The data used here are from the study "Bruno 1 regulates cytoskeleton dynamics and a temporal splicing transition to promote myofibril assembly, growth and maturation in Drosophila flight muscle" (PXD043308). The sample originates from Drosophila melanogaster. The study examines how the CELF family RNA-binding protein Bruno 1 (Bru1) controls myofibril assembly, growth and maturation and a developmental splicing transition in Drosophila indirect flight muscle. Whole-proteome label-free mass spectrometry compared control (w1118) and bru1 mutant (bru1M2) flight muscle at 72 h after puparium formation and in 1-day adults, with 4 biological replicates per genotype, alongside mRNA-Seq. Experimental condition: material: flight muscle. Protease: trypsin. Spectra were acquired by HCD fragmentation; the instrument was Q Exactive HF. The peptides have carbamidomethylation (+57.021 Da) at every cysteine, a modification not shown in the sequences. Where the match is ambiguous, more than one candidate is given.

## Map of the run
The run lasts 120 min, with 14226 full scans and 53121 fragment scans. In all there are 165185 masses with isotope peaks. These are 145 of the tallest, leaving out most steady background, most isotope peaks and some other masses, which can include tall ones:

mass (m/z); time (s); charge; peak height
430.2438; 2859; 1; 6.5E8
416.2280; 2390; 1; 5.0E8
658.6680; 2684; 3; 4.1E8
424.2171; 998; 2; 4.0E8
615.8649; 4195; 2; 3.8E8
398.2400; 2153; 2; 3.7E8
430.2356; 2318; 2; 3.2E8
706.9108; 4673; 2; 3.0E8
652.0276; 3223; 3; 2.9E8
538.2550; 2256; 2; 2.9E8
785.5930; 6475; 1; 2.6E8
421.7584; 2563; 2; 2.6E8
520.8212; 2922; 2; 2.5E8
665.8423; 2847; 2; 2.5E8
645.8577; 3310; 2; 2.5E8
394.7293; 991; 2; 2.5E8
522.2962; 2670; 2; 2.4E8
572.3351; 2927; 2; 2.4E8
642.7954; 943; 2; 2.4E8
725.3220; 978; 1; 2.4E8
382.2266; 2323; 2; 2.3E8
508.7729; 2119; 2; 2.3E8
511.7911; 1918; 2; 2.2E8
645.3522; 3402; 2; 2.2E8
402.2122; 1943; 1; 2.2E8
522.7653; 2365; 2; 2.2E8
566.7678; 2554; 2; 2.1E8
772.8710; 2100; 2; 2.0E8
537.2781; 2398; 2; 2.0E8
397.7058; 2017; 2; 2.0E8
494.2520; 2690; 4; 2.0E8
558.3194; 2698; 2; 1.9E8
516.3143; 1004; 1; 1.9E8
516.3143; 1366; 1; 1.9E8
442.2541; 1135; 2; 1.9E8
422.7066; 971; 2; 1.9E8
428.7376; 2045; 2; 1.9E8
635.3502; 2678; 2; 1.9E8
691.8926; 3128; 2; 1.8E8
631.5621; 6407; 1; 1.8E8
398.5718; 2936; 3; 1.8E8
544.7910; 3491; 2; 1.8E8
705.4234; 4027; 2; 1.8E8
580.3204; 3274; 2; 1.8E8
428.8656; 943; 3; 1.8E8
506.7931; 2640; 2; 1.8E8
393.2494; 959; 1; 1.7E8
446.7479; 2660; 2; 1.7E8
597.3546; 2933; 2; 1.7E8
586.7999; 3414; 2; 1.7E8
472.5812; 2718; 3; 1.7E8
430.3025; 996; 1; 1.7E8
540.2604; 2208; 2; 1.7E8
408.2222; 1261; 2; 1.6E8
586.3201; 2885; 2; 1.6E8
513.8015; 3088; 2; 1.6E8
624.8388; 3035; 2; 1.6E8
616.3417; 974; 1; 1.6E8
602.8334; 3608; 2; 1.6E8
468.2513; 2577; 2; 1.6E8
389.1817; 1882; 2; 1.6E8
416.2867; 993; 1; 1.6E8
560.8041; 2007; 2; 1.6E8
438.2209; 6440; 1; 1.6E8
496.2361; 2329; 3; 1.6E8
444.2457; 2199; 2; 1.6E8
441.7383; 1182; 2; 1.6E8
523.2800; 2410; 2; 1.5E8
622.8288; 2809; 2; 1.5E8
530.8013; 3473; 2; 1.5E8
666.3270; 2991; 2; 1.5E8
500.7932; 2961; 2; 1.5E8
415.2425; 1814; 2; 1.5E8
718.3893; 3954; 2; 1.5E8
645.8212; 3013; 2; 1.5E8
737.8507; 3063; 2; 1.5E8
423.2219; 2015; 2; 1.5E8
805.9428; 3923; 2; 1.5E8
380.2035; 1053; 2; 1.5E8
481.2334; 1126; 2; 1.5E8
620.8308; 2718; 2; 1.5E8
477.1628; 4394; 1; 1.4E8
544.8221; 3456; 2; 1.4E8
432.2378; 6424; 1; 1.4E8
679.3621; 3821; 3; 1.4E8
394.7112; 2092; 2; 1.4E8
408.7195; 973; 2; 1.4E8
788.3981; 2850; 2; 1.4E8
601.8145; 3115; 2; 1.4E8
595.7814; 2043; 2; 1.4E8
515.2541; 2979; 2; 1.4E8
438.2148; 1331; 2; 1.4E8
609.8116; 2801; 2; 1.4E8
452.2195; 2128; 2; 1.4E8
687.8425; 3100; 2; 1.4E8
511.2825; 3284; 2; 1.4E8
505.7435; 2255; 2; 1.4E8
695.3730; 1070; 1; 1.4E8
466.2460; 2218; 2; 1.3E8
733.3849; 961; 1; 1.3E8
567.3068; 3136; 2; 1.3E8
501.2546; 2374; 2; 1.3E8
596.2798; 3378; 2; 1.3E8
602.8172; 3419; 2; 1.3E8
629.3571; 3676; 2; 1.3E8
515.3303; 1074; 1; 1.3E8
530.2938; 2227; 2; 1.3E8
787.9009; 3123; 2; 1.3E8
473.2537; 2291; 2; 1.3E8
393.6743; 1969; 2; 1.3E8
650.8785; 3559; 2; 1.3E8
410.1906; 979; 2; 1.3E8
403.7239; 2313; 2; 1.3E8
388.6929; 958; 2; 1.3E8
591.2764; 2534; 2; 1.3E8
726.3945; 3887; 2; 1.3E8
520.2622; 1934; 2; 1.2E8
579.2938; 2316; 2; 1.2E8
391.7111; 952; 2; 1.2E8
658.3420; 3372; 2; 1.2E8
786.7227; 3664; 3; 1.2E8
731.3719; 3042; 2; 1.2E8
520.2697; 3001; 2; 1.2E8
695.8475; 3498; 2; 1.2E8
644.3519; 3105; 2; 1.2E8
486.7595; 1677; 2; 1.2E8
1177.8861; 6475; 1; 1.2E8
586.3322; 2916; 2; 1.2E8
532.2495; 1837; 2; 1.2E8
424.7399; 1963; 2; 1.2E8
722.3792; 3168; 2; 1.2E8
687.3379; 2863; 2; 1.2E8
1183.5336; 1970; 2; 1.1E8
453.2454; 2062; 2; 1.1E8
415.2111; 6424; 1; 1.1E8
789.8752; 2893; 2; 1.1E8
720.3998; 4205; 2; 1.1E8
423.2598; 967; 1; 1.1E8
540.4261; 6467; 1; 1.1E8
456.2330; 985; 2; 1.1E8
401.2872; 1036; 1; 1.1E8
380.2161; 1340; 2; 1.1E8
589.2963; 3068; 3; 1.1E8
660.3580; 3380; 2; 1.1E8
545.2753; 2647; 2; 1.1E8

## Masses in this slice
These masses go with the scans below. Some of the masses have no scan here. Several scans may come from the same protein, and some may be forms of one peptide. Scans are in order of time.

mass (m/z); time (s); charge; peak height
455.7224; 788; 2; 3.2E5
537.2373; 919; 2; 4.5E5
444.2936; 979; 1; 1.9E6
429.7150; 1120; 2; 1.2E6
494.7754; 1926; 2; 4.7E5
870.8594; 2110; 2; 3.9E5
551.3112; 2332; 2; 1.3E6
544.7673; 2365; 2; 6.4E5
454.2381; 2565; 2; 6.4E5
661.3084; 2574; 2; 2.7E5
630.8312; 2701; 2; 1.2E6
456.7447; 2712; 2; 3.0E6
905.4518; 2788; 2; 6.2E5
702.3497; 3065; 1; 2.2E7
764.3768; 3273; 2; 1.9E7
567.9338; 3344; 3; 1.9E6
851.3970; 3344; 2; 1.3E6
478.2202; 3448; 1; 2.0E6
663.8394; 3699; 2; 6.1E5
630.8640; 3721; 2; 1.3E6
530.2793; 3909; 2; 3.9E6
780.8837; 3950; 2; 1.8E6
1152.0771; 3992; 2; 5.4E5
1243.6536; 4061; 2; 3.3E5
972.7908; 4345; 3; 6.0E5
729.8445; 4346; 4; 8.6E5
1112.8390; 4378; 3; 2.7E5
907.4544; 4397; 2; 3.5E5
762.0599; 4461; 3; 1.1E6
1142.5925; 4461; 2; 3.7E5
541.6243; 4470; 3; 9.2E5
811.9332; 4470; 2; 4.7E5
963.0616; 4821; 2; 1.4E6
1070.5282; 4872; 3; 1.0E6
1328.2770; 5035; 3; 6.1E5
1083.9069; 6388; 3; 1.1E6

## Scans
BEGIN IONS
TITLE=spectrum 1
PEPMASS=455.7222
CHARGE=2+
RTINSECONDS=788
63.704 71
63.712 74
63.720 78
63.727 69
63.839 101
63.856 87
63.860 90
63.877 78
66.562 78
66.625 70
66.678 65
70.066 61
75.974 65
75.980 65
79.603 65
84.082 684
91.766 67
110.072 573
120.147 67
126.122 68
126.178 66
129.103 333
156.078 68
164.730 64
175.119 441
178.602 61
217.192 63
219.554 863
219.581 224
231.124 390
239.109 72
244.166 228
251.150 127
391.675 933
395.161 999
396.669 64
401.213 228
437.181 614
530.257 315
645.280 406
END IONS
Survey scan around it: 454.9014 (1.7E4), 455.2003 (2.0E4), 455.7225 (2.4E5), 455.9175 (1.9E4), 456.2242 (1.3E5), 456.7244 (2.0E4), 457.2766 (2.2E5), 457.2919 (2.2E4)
Matched peaks: {"175.119": "y1 +R", "401.213": "y3 +PE", "530.257": "y4 +E", "645.280": "y5 +D", "391.675": "y6++ +H", "70.066": "imm(P)", "84.082": "imm(K-NH3)", "110.072": "imm(H)"}
Call: KHDEPER [very strong, 99%]
Protein: Obg-like ATPase 1 (CG1354, Q8SWU7)

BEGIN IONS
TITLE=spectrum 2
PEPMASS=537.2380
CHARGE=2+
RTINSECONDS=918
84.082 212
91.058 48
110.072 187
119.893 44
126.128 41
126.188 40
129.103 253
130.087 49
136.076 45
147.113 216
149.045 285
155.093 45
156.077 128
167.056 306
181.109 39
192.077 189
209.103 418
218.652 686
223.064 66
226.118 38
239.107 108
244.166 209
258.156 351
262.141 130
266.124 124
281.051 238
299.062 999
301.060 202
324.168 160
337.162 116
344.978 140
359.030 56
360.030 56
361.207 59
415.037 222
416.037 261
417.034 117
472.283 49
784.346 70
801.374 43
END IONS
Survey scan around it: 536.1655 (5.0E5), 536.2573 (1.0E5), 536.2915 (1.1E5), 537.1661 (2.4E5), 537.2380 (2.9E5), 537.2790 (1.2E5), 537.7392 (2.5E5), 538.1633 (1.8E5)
Matched peaks: {"147.113": "y1 +K", "262.141": "y2 +D", "361.207": "y3 +V", "209.103": "b2 +AH", "337.162": "b3 +Q", "129.103": "y1-H2O", "130.087": "y1-NH3", "801.374": "y7-CH4SO", "181.109": "a2", "84.082": "imm(K-NH3)", "110.072": "imm(H)"}
Call: AHQNM[Oxidation]DVDK [very strong, 99%]
Protein: Charged multivesicular body protein 4 (shrb, Q8T0Q4)

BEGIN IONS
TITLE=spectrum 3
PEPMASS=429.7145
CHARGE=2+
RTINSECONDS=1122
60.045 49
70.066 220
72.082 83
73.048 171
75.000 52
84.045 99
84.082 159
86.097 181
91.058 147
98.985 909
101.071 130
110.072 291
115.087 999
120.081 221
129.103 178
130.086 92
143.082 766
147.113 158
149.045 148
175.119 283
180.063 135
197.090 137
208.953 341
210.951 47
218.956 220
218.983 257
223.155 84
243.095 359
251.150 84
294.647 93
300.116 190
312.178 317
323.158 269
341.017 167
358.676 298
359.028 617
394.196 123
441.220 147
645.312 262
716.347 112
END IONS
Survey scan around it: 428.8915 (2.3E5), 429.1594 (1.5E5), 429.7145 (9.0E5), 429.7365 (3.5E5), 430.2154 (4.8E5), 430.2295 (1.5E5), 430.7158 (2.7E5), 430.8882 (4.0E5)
Matched peaks: {"175.119": "y1 +R", "312.178": "y2 +H", "441.220": "y3 +E", "294.647": "y4++ +F", "645.312": "y5 +G", "323.158": "y5++", "716.347": "y6 +A", "358.676": "y6++", "394.196": "y7++ +A", "143.082": "b2 +AA", "115.087": "a2", "84.045": "imm(E-H2O)", "110.072": "imm(H)", "120.081": "imm(F)"}
Call: AAAGFEHR [very strong, 99%]
Protein: Eukaryotic translation initiation factor 5B (eIF5B, Q9NJH7)

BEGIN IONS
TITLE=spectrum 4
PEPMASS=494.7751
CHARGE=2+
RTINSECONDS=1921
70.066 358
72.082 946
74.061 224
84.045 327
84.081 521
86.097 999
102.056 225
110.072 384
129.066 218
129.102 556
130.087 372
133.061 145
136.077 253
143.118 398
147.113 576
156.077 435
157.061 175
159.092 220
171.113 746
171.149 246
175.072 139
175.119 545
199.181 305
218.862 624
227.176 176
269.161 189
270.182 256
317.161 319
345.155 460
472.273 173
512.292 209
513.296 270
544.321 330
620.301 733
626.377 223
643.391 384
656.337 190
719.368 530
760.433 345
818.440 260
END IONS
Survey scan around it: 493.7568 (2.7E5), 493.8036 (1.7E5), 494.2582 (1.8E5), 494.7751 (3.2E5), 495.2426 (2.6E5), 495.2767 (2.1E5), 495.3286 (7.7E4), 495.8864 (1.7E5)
Matched peaks: {"175.119": "y1 +R", "620.301": "y5", "719.368": "y6 +V", "818.440": "y7 +V", "171.113": "b2 +VA", "270.182": "b3 +V", "143.118": "a2", "72.082": "imm(V)", "74.061": "imm(T)", "84.045": "imm(E-H2O)", "102.056": "imm(E)"}
Call: VAVVSETQR [very strong, 99%]
Protein: long-chain-fatty-acid--CoA ligase (Fatp1, E1JHE4)

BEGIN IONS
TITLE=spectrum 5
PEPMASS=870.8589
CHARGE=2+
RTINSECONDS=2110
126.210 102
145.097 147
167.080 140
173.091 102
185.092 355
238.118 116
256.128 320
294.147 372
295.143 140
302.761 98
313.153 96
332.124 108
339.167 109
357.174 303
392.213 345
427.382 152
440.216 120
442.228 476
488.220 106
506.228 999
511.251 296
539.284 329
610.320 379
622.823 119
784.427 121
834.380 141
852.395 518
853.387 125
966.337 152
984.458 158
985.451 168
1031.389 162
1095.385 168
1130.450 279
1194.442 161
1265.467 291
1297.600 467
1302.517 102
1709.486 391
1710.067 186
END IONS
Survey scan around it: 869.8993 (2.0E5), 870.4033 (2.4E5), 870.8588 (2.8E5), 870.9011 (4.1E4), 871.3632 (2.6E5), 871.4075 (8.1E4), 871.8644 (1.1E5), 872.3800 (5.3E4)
Matched peaks: {"294.147": "y2 +M[Oxidation]K", "506.228": "y4 +PD", "966.337": "y8", "1095.385": "y9 +E", "1194.442": "y10 +V", "1265.467": "y11 +A", "173.091": "b2 +AT", "442.228": "y4-CH4SO", "488.220": "y4-H2O", "1130.450": "y10-CH4SO", "256.128": "b3-H2O", "357.174": "b4-H2O", "145.097": "a2"}
Call: ATTTTAVEDDDDPDM[Oxidation]K [strong, 90%]
Protein: Charged multivesicular body protein 4 (shrb, Q8T0Q4)

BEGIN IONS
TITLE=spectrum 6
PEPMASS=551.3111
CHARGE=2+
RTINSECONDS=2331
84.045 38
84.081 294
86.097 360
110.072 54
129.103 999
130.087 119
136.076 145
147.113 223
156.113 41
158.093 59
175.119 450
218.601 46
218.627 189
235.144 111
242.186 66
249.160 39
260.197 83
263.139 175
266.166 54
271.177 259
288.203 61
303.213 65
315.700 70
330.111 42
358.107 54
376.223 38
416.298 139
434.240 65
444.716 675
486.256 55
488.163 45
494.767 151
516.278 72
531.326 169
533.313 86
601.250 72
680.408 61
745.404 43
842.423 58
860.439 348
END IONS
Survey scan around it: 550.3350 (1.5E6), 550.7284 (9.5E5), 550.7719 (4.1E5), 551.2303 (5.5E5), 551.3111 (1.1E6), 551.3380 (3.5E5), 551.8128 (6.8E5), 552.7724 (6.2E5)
Matched peaks: {"147.113": "y1 +K", "260.197": "y2 +L", "745.404": "y6", "860.439": "y7 +D", "494.767": "y8++ +K", "242.186": "b2 +LK", "486.256": "b4 +DE", "842.423": "b7 +ENL", "129.103": "y1-H2O", "130.087": "y1-NH3", "488.163": "internal DEEN", "84.045": "imm(E-H2O)", "84.081": "imm(K-NH3)", "86.097": "imm(L/I)"}
Call: LKDEENLLK [very strong, 99%]
Protein: Obg-like ATPase 1 (CG1354, Q8SWU7)

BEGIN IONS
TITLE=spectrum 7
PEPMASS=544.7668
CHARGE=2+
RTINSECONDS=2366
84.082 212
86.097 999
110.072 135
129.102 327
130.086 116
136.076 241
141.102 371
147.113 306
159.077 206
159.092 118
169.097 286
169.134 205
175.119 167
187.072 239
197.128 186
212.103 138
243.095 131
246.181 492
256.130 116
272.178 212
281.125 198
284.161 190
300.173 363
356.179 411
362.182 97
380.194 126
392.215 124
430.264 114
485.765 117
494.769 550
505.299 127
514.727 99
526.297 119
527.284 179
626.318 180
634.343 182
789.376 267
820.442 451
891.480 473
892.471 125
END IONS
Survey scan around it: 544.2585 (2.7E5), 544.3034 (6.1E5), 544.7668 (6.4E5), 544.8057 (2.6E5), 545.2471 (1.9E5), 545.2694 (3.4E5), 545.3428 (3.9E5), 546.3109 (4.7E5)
Matched peaks: {"147.113": "y1 +K", "626.318": "y5", "789.376": "y6 +Y", "187.072": "b2 +DA", "129.102": "y1-H2O", "130.086": "y1-NH3", "159.077": "a2", "84.082": "imm(K-NH3)", "86.097": "imm(L/I)", "136.076": "imm(Y)"}
Call: DALYYQTSK [very strong, 99%]
Protein: long-chain-fatty-acid--CoA ligase (Fatp1, E1JHE4)
Probably mixed in: VPASVEITGSK, 2+, precursor 544.30. Ions: b2 197.128, y4 392.215, y5 505.299, y6 634.343, y8 820.442, y9 891.480

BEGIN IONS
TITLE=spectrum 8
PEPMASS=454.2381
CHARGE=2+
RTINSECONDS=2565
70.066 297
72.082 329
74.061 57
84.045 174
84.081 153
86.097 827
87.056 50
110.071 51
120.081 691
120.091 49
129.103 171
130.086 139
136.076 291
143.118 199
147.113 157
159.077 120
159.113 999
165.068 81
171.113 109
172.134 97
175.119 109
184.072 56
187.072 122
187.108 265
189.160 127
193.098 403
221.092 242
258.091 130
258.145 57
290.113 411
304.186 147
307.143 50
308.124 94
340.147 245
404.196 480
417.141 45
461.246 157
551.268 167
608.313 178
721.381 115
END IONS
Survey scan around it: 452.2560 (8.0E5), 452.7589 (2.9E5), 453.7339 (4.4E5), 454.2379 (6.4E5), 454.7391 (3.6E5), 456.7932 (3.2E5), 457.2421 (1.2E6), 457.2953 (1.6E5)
Matched peaks: {"147.113": "y1 +K", "307.143": "y2 +C", "404.196": "y3 +P", "551.268": "y4 +F", "187.108": "b2 +SV", "258.145": "b3 +A", "129.103": "y1-H2O", "130.086": "y1-NH3", "290.113": "y2-NH3", "159.113": "a2", "143.118": "internal VA-CO", "171.113": "internal VA", "258.091": "internal PC", "70.066": "imm(P)", "72.082": "imm(V)", "84.081": "imm(K-NH3)", "120.081": "imm(F)"}
Call: SVAVFPCK [very strong, 99%]
Protein: Eukaryotic translation initiation factor 5B (eIF5B, Q9NJH7)

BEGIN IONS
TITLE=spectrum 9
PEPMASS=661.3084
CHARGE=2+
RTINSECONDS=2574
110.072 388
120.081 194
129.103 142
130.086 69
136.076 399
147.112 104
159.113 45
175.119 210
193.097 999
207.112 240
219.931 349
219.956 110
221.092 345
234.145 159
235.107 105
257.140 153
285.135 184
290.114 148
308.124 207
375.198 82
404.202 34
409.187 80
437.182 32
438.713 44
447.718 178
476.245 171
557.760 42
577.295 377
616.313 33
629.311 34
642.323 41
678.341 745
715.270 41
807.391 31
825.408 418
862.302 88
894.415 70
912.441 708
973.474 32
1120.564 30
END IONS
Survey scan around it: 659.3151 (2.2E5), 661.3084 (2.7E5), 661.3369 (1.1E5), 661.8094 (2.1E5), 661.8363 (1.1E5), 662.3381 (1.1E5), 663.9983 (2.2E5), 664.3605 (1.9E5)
Matched peaks: {"147.112": "y1 +K", "234.145": "y2 +S", "285.135": "b2 +HF", "715.270": "b6", "862.302": "b7 +M[Oxidation]", "129.103": "y1-H2O", "130.086": "y1-NH3", "257.140": "a2", "629.311": "precursor-CH4SO++", "110.072": "imm(H)", "120.081": "imm(F)"}
Call: HFEADDM[Oxidation]LISK [very strong, 99%]
Protein: Eukaryotic translation initiation factor 5B (eIF5B, Q9NJH7)

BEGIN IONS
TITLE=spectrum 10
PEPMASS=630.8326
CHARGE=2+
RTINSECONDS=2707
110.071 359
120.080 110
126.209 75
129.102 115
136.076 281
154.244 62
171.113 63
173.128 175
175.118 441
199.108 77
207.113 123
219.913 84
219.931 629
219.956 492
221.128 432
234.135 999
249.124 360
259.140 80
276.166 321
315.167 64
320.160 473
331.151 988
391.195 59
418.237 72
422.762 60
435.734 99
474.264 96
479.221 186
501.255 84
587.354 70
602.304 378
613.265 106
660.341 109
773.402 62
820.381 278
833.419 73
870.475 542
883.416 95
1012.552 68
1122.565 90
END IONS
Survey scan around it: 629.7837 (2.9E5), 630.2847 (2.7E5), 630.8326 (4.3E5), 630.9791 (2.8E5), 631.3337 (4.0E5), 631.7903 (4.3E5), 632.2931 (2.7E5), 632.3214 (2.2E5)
Matched peaks: {"474.264": "y5", "587.354": "y6 +I", "773.402": "y8 +GE", "870.475": "y9 +P", "435.734": "y9++", "1012.552": "y11 +AA", "249.124": "b2 +TF", "320.160": "b3 +A", "391.195": "b4 +A", "129.102": "y1-H2O", "221.128": "a2", "120.080": "imm(F)"}
Call: TFAAPGEIGAAQK [very strong, 99%]
Protein: LP07125p (ImpL1, Q8SZW6)

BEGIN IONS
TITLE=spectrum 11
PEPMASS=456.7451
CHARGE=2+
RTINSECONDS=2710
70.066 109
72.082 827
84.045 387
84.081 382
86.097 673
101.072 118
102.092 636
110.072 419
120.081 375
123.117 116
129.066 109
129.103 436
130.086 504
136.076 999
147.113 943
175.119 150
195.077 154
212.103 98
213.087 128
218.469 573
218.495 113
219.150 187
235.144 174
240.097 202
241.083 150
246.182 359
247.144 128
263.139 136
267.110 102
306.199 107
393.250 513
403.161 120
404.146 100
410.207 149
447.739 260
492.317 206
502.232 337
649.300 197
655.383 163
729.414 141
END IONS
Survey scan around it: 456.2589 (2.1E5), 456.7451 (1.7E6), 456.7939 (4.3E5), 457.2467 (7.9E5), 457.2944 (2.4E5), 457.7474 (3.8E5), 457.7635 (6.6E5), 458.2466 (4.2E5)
Matched peaks: {"147.113": "y1 +K", "246.182": "y2 +V", "393.250": "y3 +F", "492.317": "y4 +V", "655.383": "y5 +Y", "129.103": "y1-H2O", "130.086": "y1-NH3", "240.097": "b2-H2O", "241.083": "b2-NH3", "403.161": "b3-H2O", "404.146": "b3-NH3", "502.232": "b4-H2O", "649.300": "b5-H2O", "101.072": "a1", "447.739": "precursor-H2O++", "219.150": "internal VF-CO", "235.144": "internal YV-CO", "247.144": "internal VF", "263.139": "internal YV", "410.207": "internal YVF", "72.082": "imm(V)", "84.045": "imm(E-H2O)", "84.081": "imm(K-NH3)", "120.081": "imm(F)", "136.076": "imm(Y)"}
Call: QEYVFVK [very strong, 99%]
Protein: GH25158p (Dmel\CG5399, Q9VF46)

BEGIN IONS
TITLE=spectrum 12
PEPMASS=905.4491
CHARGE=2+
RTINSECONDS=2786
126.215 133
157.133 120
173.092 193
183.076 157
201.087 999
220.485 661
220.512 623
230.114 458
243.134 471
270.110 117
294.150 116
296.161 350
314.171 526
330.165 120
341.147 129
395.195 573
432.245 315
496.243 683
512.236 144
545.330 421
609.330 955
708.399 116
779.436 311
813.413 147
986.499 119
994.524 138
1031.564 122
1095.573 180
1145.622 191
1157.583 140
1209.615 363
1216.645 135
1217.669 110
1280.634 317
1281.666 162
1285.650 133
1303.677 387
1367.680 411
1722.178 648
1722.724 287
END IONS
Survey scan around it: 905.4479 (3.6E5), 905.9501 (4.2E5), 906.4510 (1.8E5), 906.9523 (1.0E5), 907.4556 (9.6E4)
Matched peaks: {"294.150": "y2 +M[Oxidation]K", "395.195": "y3 +T", "496.243": "y4 +T", "609.330": "y5 +L", "708.399": "y6 +V", "779.436": "y7 +A", "994.524": "y9 +NT", "1095.573": "y10 +T", "1209.615": "y11 +N", "1280.634": "y12 +A", "1367.680": "y13 +S", "201.087": "b2 +EA", "314.171": "b3 +L", "432.245": "y4-CH4SO", "545.330": "y5-CH4SO", "1145.622": "y11-CH4SO", "1303.677": "y13-CH4SO", "183.076": "b2-H2O", "296.161": "b3-H2O", "512.236": "b5-H2O", "173.092": "a2", "243.134": "internal LE", "330.165": "internal LES"}
Call: EALESANTNTAVLTTM[Oxidation]K [very strong, 99%]
Protein: Charged multivesicular body protein 4 (shrb, Q8T0Q4)

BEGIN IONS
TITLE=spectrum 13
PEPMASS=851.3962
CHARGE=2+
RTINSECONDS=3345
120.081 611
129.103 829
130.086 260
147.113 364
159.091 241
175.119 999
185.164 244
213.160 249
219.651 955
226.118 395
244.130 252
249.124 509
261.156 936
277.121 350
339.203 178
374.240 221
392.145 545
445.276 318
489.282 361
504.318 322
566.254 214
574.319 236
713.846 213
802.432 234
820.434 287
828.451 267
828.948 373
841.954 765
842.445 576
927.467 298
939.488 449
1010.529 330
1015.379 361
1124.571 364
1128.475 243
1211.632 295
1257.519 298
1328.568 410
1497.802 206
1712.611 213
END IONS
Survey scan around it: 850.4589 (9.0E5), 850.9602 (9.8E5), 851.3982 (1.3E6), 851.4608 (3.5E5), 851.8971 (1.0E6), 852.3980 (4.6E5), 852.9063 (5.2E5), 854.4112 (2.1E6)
Matched peaks: {"147.113": "y1 +K", "261.156": "y2 +N", "374.240": "y3 +L", "445.276": "y4 +A", "574.319": "y5 +E", "802.432": "y7 +DI", "939.488": "y8 +H", "1010.529": "y9 +A", "1124.571": "y10 +N", "277.121": "b2 +FE", "392.145": "b3 +D", "1128.475": "b9", "1257.519": "b10 +E", "1328.568": "b11 +A", "129.103": "y1-H2O", "130.086": "y1-NH3", "244.130": "y2-NH3", "249.124": "a2", "120.081": "imm(F)", "159.091": "imm(W)"}
Call: FEDWNAHDIEALNK [very strong, 99%]
Protein: Obg-like ATPase 1 (CG1354, Q8SWU7)

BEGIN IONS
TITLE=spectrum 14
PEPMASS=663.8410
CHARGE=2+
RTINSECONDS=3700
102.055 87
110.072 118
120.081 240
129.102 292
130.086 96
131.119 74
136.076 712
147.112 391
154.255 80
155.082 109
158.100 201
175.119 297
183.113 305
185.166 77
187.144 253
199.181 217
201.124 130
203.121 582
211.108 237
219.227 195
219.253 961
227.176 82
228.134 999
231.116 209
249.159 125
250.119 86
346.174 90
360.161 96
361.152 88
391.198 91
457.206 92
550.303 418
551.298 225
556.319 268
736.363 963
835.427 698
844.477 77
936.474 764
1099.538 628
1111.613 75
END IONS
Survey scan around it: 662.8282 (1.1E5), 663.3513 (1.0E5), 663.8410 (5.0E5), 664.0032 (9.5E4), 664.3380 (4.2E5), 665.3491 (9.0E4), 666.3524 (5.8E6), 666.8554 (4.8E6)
Matched peaks: {"175.119": "y1 +R", "550.303": "y4 +VFE", "736.363": "y6 +AD", "835.427": "y7 +V", "936.474": "y8 +T", "1099.538": "y9 +Y", "228.134": "b2 +LN", "391.198": "b3 +Y", "211.108": "b2-NH3", "183.113": "internal TV-H2O", "201.124": "internal TV", "102.055": "imm(E)", "120.081": "imm(F)", "136.076": "imm(Y)"}
Call: LNYTVADVFER [very strong, 99%]
Protein: long-chain-fatty-acid--CoA ligase (Fatp1, E1JHE4)

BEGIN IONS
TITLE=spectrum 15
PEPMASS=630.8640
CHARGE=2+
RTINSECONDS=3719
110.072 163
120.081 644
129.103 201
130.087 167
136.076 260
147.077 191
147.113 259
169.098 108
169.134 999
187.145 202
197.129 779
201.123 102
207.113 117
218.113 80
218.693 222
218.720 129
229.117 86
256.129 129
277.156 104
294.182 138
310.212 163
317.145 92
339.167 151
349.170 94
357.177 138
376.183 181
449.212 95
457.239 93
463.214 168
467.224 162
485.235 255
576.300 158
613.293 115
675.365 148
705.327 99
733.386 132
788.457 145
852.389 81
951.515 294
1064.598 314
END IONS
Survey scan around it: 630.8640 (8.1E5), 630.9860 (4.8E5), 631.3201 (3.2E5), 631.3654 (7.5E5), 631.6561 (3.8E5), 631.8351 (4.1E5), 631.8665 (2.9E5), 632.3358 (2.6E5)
Matched peaks: {"147.113": "y1 +K", "349.170": "y3 +SD", "576.300": "y5 +NL", "675.365": "y6 +V", "788.457": "y7 +L", "951.515": "y8 +Y", "1064.598": "y9 +I", "197.129": "b2 +PV", "310.212": "b3 +I", "129.103": "y1-H2O", "130.087": "y1-NH3", "169.134": "a2", "201.123": "internal LS", "277.156": "internal IY", "136.076": "imm(Y)"}
Call: PVIYLVNLSDK [very strong, 99%]
Protein: Obg-like ATPase 1 (CG1354, Q8SWU7)

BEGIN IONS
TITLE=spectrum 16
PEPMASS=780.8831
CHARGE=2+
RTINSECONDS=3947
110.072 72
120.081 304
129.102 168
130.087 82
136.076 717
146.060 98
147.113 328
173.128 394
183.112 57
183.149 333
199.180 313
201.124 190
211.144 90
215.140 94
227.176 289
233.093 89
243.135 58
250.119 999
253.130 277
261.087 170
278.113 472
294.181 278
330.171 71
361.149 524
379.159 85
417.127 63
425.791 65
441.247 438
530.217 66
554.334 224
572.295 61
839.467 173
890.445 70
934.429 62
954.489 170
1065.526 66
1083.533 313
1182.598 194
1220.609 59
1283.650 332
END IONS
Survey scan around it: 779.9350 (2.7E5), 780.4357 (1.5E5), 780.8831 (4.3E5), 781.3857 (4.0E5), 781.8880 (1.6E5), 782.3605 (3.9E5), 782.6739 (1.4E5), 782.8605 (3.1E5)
Matched peaks: {"147.113": "y1 +K", "294.181": "y2 +F", "441.247": "y3 +F", "554.334": "y4 +I", "839.467": "y7 +GDI", "954.489": "y8 +D", "1083.533": "y9 +E", "1182.598": "y10 +V", "1283.650": "y11 +T", "278.113": "b2 +NY", "379.159": "b3 +T", "129.102": "y1-H2O", "130.087": "y1-NH3", "1065.526": "y9-H2O", "261.087": "b2-NH3", "361.149": "b3-H2O", "250.119": "a2", "173.128": "internal TV-CO", "183.112": "internal TV-H2O", "199.180": "internal II-CO", "201.124": "internal TV", "227.176": "internal II", "417.127": "internal EDGD", "120.081": "imm(F)", "136.076": "imm(Y)"}
Call: NYTVEDGDIIFFK [very strong, 99%]
Protein: Obg-like ATPase 1 (CG1354, Q8SWU7)

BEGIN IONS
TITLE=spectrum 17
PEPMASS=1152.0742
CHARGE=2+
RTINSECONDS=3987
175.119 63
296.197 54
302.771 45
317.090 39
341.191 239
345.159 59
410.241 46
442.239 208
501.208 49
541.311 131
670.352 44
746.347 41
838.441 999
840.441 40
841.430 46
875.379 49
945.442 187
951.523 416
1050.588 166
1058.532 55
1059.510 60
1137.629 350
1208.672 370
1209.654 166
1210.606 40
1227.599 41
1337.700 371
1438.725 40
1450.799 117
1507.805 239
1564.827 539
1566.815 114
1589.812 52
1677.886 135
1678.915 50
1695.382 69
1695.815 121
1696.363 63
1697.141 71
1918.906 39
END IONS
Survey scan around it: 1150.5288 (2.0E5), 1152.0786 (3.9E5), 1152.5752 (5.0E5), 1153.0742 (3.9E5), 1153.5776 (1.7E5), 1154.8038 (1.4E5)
Matched peaks: none made
Call: no confident match

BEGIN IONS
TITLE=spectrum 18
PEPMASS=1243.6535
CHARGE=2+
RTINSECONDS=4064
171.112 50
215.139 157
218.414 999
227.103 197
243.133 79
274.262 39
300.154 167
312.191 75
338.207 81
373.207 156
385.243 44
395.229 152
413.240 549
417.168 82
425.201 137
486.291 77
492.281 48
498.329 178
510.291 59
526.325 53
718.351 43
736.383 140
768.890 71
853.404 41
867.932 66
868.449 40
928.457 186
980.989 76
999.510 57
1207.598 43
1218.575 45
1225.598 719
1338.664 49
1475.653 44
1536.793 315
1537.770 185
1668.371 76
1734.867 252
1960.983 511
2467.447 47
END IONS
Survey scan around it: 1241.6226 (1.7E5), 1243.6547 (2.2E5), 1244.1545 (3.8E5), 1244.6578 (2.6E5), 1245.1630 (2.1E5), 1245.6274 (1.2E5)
Matched peaks: {"373.207": "y3 +PEK", "486.291": "y4 +L", "928.457": "y8", "999.510": "y9 +A", "1225.598": "y11 +PE", "1338.664": "y12 +L", "1536.793": "y14 +PT", "768.890": "y14++", "1734.867": "y16 +PT", "867.932": "y16++", "1960.983": "y18 +PE", "980.989": "y18++", "243.133": "b2 +EI", "413.240": "b4 +IG", "526.325": "b5 +I", "1207.598": "y11-H2O", "338.207": "b3-H2O", "395.229": "b4-H2O", "215.139": "a2", "385.243": "a4", "498.329": "a5", "171.112": "internal IG", "227.103": "internal PE", "300.154": "internal TPT", "312.191": "internal PTL", "425.201": "internal PEPT", "510.291": "internal PTPTL"}
Call: EIIGIPEPTPTLPEAPTEDLPEK [very strong, 99%]
Protein: Charged multivesicular body protein 4 (shrb, Q8T0Q4)

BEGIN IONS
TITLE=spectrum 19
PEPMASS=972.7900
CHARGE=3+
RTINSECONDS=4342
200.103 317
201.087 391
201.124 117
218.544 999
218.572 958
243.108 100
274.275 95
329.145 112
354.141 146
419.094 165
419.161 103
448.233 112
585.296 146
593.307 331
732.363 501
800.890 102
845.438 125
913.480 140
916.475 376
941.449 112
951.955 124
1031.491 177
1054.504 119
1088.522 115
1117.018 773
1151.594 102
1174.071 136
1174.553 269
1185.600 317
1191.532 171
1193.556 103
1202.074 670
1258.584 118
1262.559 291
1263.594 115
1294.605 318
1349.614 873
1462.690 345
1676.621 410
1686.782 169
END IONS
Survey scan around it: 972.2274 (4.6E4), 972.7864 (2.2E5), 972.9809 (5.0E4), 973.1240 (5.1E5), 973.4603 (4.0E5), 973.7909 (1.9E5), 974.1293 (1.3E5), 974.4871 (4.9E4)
Matched peaks: {"448.233": "y3 +LCR", "585.296": "y4 +H", "732.363": "y5 +F", "845.438": "y6 +I", "916.475": "y7 +A", "1031.491": "y8 +D", "1191.532": "y9 +C", "1262.559": "y10 +A", "1349.614": "y11 +S", "1462.690": "y12 +I", "1686.782": "y14 +SH", "1088.522": "y18++", "1117.018": "y19++ +G", "1202.074": "y21++ +GL", "1294.605": "y23++ +GQ", "200.103": "b3 +GAA", "329.145": "b4 +E", "1193.556": "y21-NH3++", "201.087": "internal AE", "201.124": "internal LS", "243.108": "internal GQG"}
Call: GAAEGQGLGNDFLSHISACDAIFHLCR [very strong, 99%]
Protein: Obg-like ATPase 1 (CG1354, Q8SWU7)

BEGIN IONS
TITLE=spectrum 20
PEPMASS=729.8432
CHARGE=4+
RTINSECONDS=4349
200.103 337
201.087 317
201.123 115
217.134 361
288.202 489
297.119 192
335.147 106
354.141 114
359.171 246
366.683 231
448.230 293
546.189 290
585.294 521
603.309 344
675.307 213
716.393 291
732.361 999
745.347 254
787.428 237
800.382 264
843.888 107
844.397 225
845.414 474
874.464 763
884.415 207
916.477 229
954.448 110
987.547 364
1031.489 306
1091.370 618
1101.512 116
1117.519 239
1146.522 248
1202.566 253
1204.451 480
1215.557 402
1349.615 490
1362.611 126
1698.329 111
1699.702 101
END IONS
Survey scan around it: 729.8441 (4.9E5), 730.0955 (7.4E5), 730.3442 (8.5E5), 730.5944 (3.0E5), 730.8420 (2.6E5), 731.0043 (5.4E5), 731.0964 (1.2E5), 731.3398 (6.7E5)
The same neutral mass as scan 19, in a different charge state and at about the same time. The peaks in common include scan 19's b3, y3, y4, y5, y7, y8 and y11.
Matched peaks: {"335.147": "y2 +CR", "448.230": "y3 +L", "585.294": "y4 +H", "732.361": "y5 +F", "366.683": "y5++", "916.477": "y7 +AI", "1031.489": "y8 +D", "1349.615": "y11 +SAC", "675.307": "y11++", "800.382": "y13++ +HI", "843.888": "y14++ +S", "844.397": "y22+++", "200.103": "b3 +GAA", "1362.611": "b26-H2O++"}
Call: GAAEGQGLGNDFLSHISACDAIFHLCR [strong, 90%]
Protein: Obg-like ATPase 1 (CG1354, Q8SWU7)

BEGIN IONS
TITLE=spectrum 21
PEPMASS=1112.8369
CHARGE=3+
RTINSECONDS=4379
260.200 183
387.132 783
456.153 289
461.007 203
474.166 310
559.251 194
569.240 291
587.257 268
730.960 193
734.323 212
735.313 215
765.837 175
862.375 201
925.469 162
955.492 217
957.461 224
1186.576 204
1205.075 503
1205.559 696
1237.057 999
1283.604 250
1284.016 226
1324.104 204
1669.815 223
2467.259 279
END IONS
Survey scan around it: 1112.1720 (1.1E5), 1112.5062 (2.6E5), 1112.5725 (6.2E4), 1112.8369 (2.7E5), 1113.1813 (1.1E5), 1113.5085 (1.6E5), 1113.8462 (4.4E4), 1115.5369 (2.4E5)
Matched peaks: none made
Call: unknown

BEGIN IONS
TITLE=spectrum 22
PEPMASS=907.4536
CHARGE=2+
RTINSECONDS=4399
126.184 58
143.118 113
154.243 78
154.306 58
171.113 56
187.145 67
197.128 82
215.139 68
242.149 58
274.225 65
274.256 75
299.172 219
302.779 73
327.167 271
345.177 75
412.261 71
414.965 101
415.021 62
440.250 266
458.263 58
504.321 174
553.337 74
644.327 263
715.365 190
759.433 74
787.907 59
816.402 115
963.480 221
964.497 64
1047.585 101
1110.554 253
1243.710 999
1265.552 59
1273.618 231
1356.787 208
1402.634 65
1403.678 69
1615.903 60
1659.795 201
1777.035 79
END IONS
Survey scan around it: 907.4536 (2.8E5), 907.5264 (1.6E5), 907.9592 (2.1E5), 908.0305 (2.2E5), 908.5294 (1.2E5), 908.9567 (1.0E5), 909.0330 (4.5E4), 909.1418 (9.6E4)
Matched peaks: {"644.327": "y6", "715.365": "y7 +A", "816.402": "y8 +T", "963.480": "y9 +F", "1110.554": "y10 +F", "1273.618": "y11 +Y", "1402.634": "y12 +E", "171.113": "b2 +GL", "299.172": "b3 +Q", "412.261": "b4 +L", "143.118": "a2", "327.167": "internal TAGP"}
Call: GLQLEYFFTAGPDEVK [very strong, 99%]
Protein: Obg-like ATPase 1 (CG1354, Q8SWU7)

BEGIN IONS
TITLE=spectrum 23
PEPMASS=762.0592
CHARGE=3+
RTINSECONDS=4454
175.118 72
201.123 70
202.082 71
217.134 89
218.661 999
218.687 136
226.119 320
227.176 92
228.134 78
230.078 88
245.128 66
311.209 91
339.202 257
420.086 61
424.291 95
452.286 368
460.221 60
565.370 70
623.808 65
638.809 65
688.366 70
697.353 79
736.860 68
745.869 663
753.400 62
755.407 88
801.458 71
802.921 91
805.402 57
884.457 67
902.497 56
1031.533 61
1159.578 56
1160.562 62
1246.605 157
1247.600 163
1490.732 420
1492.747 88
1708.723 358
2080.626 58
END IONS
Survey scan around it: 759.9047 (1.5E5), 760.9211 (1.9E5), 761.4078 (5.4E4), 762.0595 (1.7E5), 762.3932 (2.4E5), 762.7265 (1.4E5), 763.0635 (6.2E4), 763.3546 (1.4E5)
Matched peaks: {"755.407": "y6", "884.457": "y7 +E", "1159.578": "y10 +GAF", "1246.605": "y11 +S", "623.808": "y11++", "1490.732": "y13 +PF", "745.869": "y13++", "230.078": "b2 +ND", "736.860": "y13-H2O++", "202.082": "a2", "226.119": "internal PGA", "339.202": "internal PGAL", "452.286": "internal PGALL", "460.221": "internal PFSGA", "565.370": "internal PGALLI", "1247.600": "y11 M+1"}
Call: NDPGALLIPFSGAFEHQLTEK [strong, 90%]
Protein: Obg-like ATPase 1 (CG1354, Q8SWU7)

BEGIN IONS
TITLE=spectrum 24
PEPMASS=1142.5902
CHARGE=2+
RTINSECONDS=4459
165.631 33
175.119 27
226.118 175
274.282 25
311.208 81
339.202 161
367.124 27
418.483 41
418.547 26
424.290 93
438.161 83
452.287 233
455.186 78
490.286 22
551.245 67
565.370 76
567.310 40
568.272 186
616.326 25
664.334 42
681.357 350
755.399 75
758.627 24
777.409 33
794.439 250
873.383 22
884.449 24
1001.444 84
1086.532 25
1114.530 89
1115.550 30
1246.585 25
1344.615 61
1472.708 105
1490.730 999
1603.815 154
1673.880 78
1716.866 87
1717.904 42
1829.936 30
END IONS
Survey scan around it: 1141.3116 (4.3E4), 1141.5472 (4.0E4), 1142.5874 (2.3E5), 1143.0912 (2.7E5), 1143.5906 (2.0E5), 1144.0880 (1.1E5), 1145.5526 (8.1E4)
Same neutral mass as scan 23, in a different charge state and at about the same time. The peaks in common include scan 23's y6, y7, y11 and y13.
Matched peaks: {"490.286": "y4", "755.399": "y6 +HQ", "884.449": "y7 +E", "1246.585": "y11", "1490.730": "y13 +PF", "1603.815": "y14 +I", "1716.866": "y15 +L", "455.186": "b5", "568.272": "b6 +L", "681.357": "b7 +L", "794.439": "b8 +I", "1472.708": "y13-H2O", "367.124": "b4-NH3", "438.161": "b5-NH3", "551.245": "b6-NH3", "664.334": "b7-NH3", "777.409": "b8-NH3", "226.118": "internal PGA", "339.202": "internal PGAL", "452.287": "internal PGALL", "565.370": "internal PGALLI"}
Call: NDPGALLIPFSGAFEHQLTEK [strong, 90%]
Protein: Obg-like ATPase 1 (CG1354, Q8SWU7)

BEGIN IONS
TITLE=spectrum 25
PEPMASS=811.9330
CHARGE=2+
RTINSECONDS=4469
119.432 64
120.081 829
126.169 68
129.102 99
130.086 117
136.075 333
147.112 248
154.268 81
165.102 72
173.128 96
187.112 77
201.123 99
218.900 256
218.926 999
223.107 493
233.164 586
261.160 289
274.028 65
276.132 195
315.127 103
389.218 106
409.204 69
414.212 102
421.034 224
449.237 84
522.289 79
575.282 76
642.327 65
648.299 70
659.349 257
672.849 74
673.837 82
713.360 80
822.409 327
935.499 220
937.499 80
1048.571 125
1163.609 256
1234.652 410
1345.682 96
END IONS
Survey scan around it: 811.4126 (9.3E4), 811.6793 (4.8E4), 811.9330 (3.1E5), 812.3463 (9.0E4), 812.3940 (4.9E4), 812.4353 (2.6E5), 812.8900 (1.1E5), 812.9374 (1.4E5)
Matched peaks: {"147.112": "y1 +K", "409.204": "y3 +FD", "522.289": "y4 +L", "659.349": "y5 +H", "822.409": "y6 +Y", "935.499": "y7 +I", "1048.571": "y8 +I", "1163.609": "y9 +D", "1234.652": "y10 +A", "261.160": "b2 +IF", "389.218": "b3 +Q", "575.282": "b5 +AD", "129.102": "y1-H2O", "130.086": "y1-NH3", "642.327": "y5-NH3", "1345.682": "y11-NH3", "672.849": "b11-NH3++", "233.164": "a2", "276.132": "internal FQ", "315.127": "internal QAD", "414.212": "internal IYH", "120.081": "imm(F)", "136.075": "imm(Y)"}
Call: IFQADIIYHLFDK [very strong, 99%]
Protein: Eukaryotic translation initiation factor 5B (eIF5B, Q9NJH7)

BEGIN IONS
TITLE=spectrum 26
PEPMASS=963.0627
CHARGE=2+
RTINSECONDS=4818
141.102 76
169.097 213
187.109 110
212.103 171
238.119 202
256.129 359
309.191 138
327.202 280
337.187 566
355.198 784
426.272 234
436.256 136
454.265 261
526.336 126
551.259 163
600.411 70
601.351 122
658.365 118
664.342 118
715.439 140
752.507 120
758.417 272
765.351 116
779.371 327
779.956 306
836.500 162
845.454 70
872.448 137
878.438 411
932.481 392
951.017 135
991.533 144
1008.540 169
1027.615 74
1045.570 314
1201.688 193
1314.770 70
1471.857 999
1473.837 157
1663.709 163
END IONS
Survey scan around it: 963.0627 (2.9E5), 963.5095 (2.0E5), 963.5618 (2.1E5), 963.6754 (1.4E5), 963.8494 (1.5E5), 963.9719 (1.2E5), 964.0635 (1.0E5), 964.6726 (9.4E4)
Matched peaks: {"600.411": "y6", "715.439": "y7 +D", "1027.615": "y10 +NVV", "1471.857": "y14", "169.097": "b2 +PA", "256.129": "b3 +S", "355.198": "b4 +V", "454.265": "b5 +V", "238.119": "b3-H2O", "337.187": "b4-H2O", "436.256": "b5-H2O", "141.102": "a2", "327.202": "a4", "426.272": "a5", "187.109": "internal SV"}
Call: PASVVPAYLNVVDIAGLVK [strong, 90%]
Protein: Obg-like ATPase 1 (CG1354, Q8SWU7)

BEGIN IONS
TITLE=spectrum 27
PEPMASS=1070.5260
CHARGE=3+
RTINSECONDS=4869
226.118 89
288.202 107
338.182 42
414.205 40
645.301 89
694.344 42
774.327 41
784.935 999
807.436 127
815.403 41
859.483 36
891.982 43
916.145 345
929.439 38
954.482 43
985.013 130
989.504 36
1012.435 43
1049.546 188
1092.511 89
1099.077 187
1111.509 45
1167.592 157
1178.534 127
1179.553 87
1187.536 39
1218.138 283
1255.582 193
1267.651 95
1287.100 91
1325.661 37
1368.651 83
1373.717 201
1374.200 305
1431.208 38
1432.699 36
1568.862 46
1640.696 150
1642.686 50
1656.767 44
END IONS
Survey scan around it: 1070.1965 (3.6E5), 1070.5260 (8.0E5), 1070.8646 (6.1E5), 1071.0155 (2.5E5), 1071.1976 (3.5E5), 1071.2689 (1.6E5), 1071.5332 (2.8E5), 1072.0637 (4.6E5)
Matched peaks: {"288.202": "y2 +LR", "859.483": "y7", "1568.862": "y13", "784.935": "y13++", "891.982": "y15++ +VD", "985.013": "y17++ +GE", "1049.546": "y18++ +E", "1099.077": "y19++ +V", "1167.592": "y20++ +H", "1218.138": "y21++ +T", "1267.651": "y22++ +V", "1373.717": "y24++ +PD", "1431.208": "y25++ +D", "954.482": "y25+++", "774.327": "b7", "1012.435": "b9 +TH", "1111.509": "b10 +V", "1640.696": "b15", "338.182": "internal VTH"}
Call: AFEDPDVTHVEGEVDPVRDLEIISEELR isolated at M+1 [strong, 90%]
Protein: Obg-like ATPase 1 (CG1354, Q8SWU7)

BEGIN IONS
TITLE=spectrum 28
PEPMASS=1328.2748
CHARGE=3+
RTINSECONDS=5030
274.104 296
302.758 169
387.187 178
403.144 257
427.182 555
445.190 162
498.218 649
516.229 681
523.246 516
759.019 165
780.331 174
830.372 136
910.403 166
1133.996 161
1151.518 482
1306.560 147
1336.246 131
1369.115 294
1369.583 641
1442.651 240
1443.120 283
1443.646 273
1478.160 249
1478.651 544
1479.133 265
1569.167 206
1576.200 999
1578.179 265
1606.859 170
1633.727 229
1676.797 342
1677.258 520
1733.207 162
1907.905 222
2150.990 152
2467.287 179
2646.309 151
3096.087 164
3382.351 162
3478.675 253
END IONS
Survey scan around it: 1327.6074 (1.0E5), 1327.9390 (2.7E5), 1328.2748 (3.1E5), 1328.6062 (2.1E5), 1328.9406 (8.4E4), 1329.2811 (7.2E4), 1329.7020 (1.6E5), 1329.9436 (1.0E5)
Matched peaks: {"523.246": "y4", "1151.518": "y9", "2150.990": "y17", "1369.115": "y23++", "1442.651": "y24++ +F", "1478.160": "y25++ +A", "1576.200": "y27++ +PV", "1633.727": "y28++ +N[Deamidated]", "1677.258": "y29++ +S", "445.190": "b4", "516.229": "b5 +A", "427.182": "b4-H2O", "498.218": "b5-H2O", "910.403": "b9-H2O", "274.104": "internal SDA", "387.187": "internal ISDA", "1478.651": "y25++ M+1"}
Call: EISDAISN[Deamidated]PVAFGADLDDEDLERELDELEQENFDK isolated at M+1 [moderate, 70%] or EISDAISNPVAFGADLDDEDLERELDELEQ[Deamidated]ENFDK isolated at M+1 [very weak, 15%] or something unlisted [very weak, 15%]
Protein: Charged multivesicular body protein 4 (shrb, Q8T0Q4)

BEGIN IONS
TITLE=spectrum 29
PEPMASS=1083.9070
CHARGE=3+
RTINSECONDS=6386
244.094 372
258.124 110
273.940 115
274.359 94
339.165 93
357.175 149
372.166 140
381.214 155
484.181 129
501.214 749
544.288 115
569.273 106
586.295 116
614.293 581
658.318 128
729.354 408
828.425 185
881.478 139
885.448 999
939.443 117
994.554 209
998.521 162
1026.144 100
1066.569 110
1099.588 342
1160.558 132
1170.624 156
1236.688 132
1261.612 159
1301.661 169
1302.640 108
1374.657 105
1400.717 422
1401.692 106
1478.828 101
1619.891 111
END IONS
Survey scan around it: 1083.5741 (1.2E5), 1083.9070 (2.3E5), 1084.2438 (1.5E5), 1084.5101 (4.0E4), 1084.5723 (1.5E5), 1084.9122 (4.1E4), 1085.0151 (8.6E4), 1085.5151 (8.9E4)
Matched peaks: none made
Call: none found

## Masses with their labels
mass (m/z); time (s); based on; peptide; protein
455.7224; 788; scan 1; KHDEPER; CG1354
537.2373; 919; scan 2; AHQNM[Oxidation]DVDK; shrb
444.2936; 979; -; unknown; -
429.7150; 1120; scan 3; AAAGFEHR; eIF5B
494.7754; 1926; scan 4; VAVVSETQR; Fatp1
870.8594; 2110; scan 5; ATTTTAVEDDDDPDM[Oxidation]K; shrb
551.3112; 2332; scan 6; LKDEENLLK; CG1354
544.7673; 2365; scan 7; DALYYQTSK; Fatp1
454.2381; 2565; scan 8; SVAVFPCK; eIF5B
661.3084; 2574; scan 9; HFEADDM[Oxidation]LISK; eIF5B
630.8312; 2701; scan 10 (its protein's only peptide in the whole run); TFAAPGEIGAAQK; ImpL1 (rests on one peptide)
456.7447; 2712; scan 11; QEYVFVK; GH25158p (Q9VF46)
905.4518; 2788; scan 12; EALESANTNTAVLTTM[Oxidation]K; shrb
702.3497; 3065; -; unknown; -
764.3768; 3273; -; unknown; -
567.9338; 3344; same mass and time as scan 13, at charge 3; FEDWNAHDIEALNK; CG1354
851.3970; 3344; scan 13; FEDWNAHDIEALNK; CG1354
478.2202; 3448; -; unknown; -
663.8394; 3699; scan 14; LNYTVADVFER; Fatp1
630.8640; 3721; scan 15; PVIYLVNLSDK; CG1354
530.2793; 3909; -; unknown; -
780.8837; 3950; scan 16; NYTVEDGDIIFFK; CG1354
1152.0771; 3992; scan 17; unknown; -
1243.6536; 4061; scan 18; EIIGIPEPTPTLPEAPTEDLPEK; shrb
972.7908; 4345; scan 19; GAAEGQGLGNDFLSHISACDAIFHLCR; CG1354
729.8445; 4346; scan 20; GAAEGQGLGNDFLSHISACDAIFHLCR; CG1354
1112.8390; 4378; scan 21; unknown; -
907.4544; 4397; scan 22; GLQLEYFFTAGPDEVK; CG1354
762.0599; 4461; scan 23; NDPGALLIPFSGAFEHQLTEK; CG1354
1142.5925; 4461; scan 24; NDPGALLIPFSGAFEHQLTEK; CG1354
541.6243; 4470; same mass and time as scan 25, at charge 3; IFQADIIYHLFDK; eIF5B
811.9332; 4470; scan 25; IFQADIIYHLFDK; eIF5B
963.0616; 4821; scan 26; PASVVPAYLNVVDIAGLVK; CG1354
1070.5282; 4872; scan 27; AFEDPDVTHVEGEVDPVRDLEIISEELR isolated at M+1; CG1354
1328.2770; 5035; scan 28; EISDAISN[Deamidated]PVAFGADLDDEDLERELDELEQENFDK isolated at M+1 (uncertain); shrb
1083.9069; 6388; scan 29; unknown; -

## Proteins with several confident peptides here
- Scans 1, 6, 13, 15, 16, 19, 20, 22, 23, 24, 26 and 27: 10 peptides of Obg-like ATPase 1 (CG1354, Q8SWU7). These scans cover residues 5-11, 79-161, 201-214, 222-232, 252-272, 300-315 and 372-384 of its 397 residues.
- Scans 2, 5, 12, 18 and 28: 5 peptides of Charged multivesicular body protein 4 (shrb, Q8T0Q4). These scans cover residues 90-106, 115-123, 140-197 and 204-219 of its 226 residues.
- Scans 3, 8, 9 and 25: 4 peptides of Eukaryotic translation initiation factor 5B (eIF5B, Q9NJH7). These scans cover residues 611-618, 980-992, 1010-1017 and 1099-1109 of its 1144 residues.
- Scans 4, 7 and 14: 3 peptides of long-chain-fatty-acid--CoA ligase (Fatp1, E1JHE4). These scans cover residues 174-184, 193-201 and 717-725 of its 746 residues.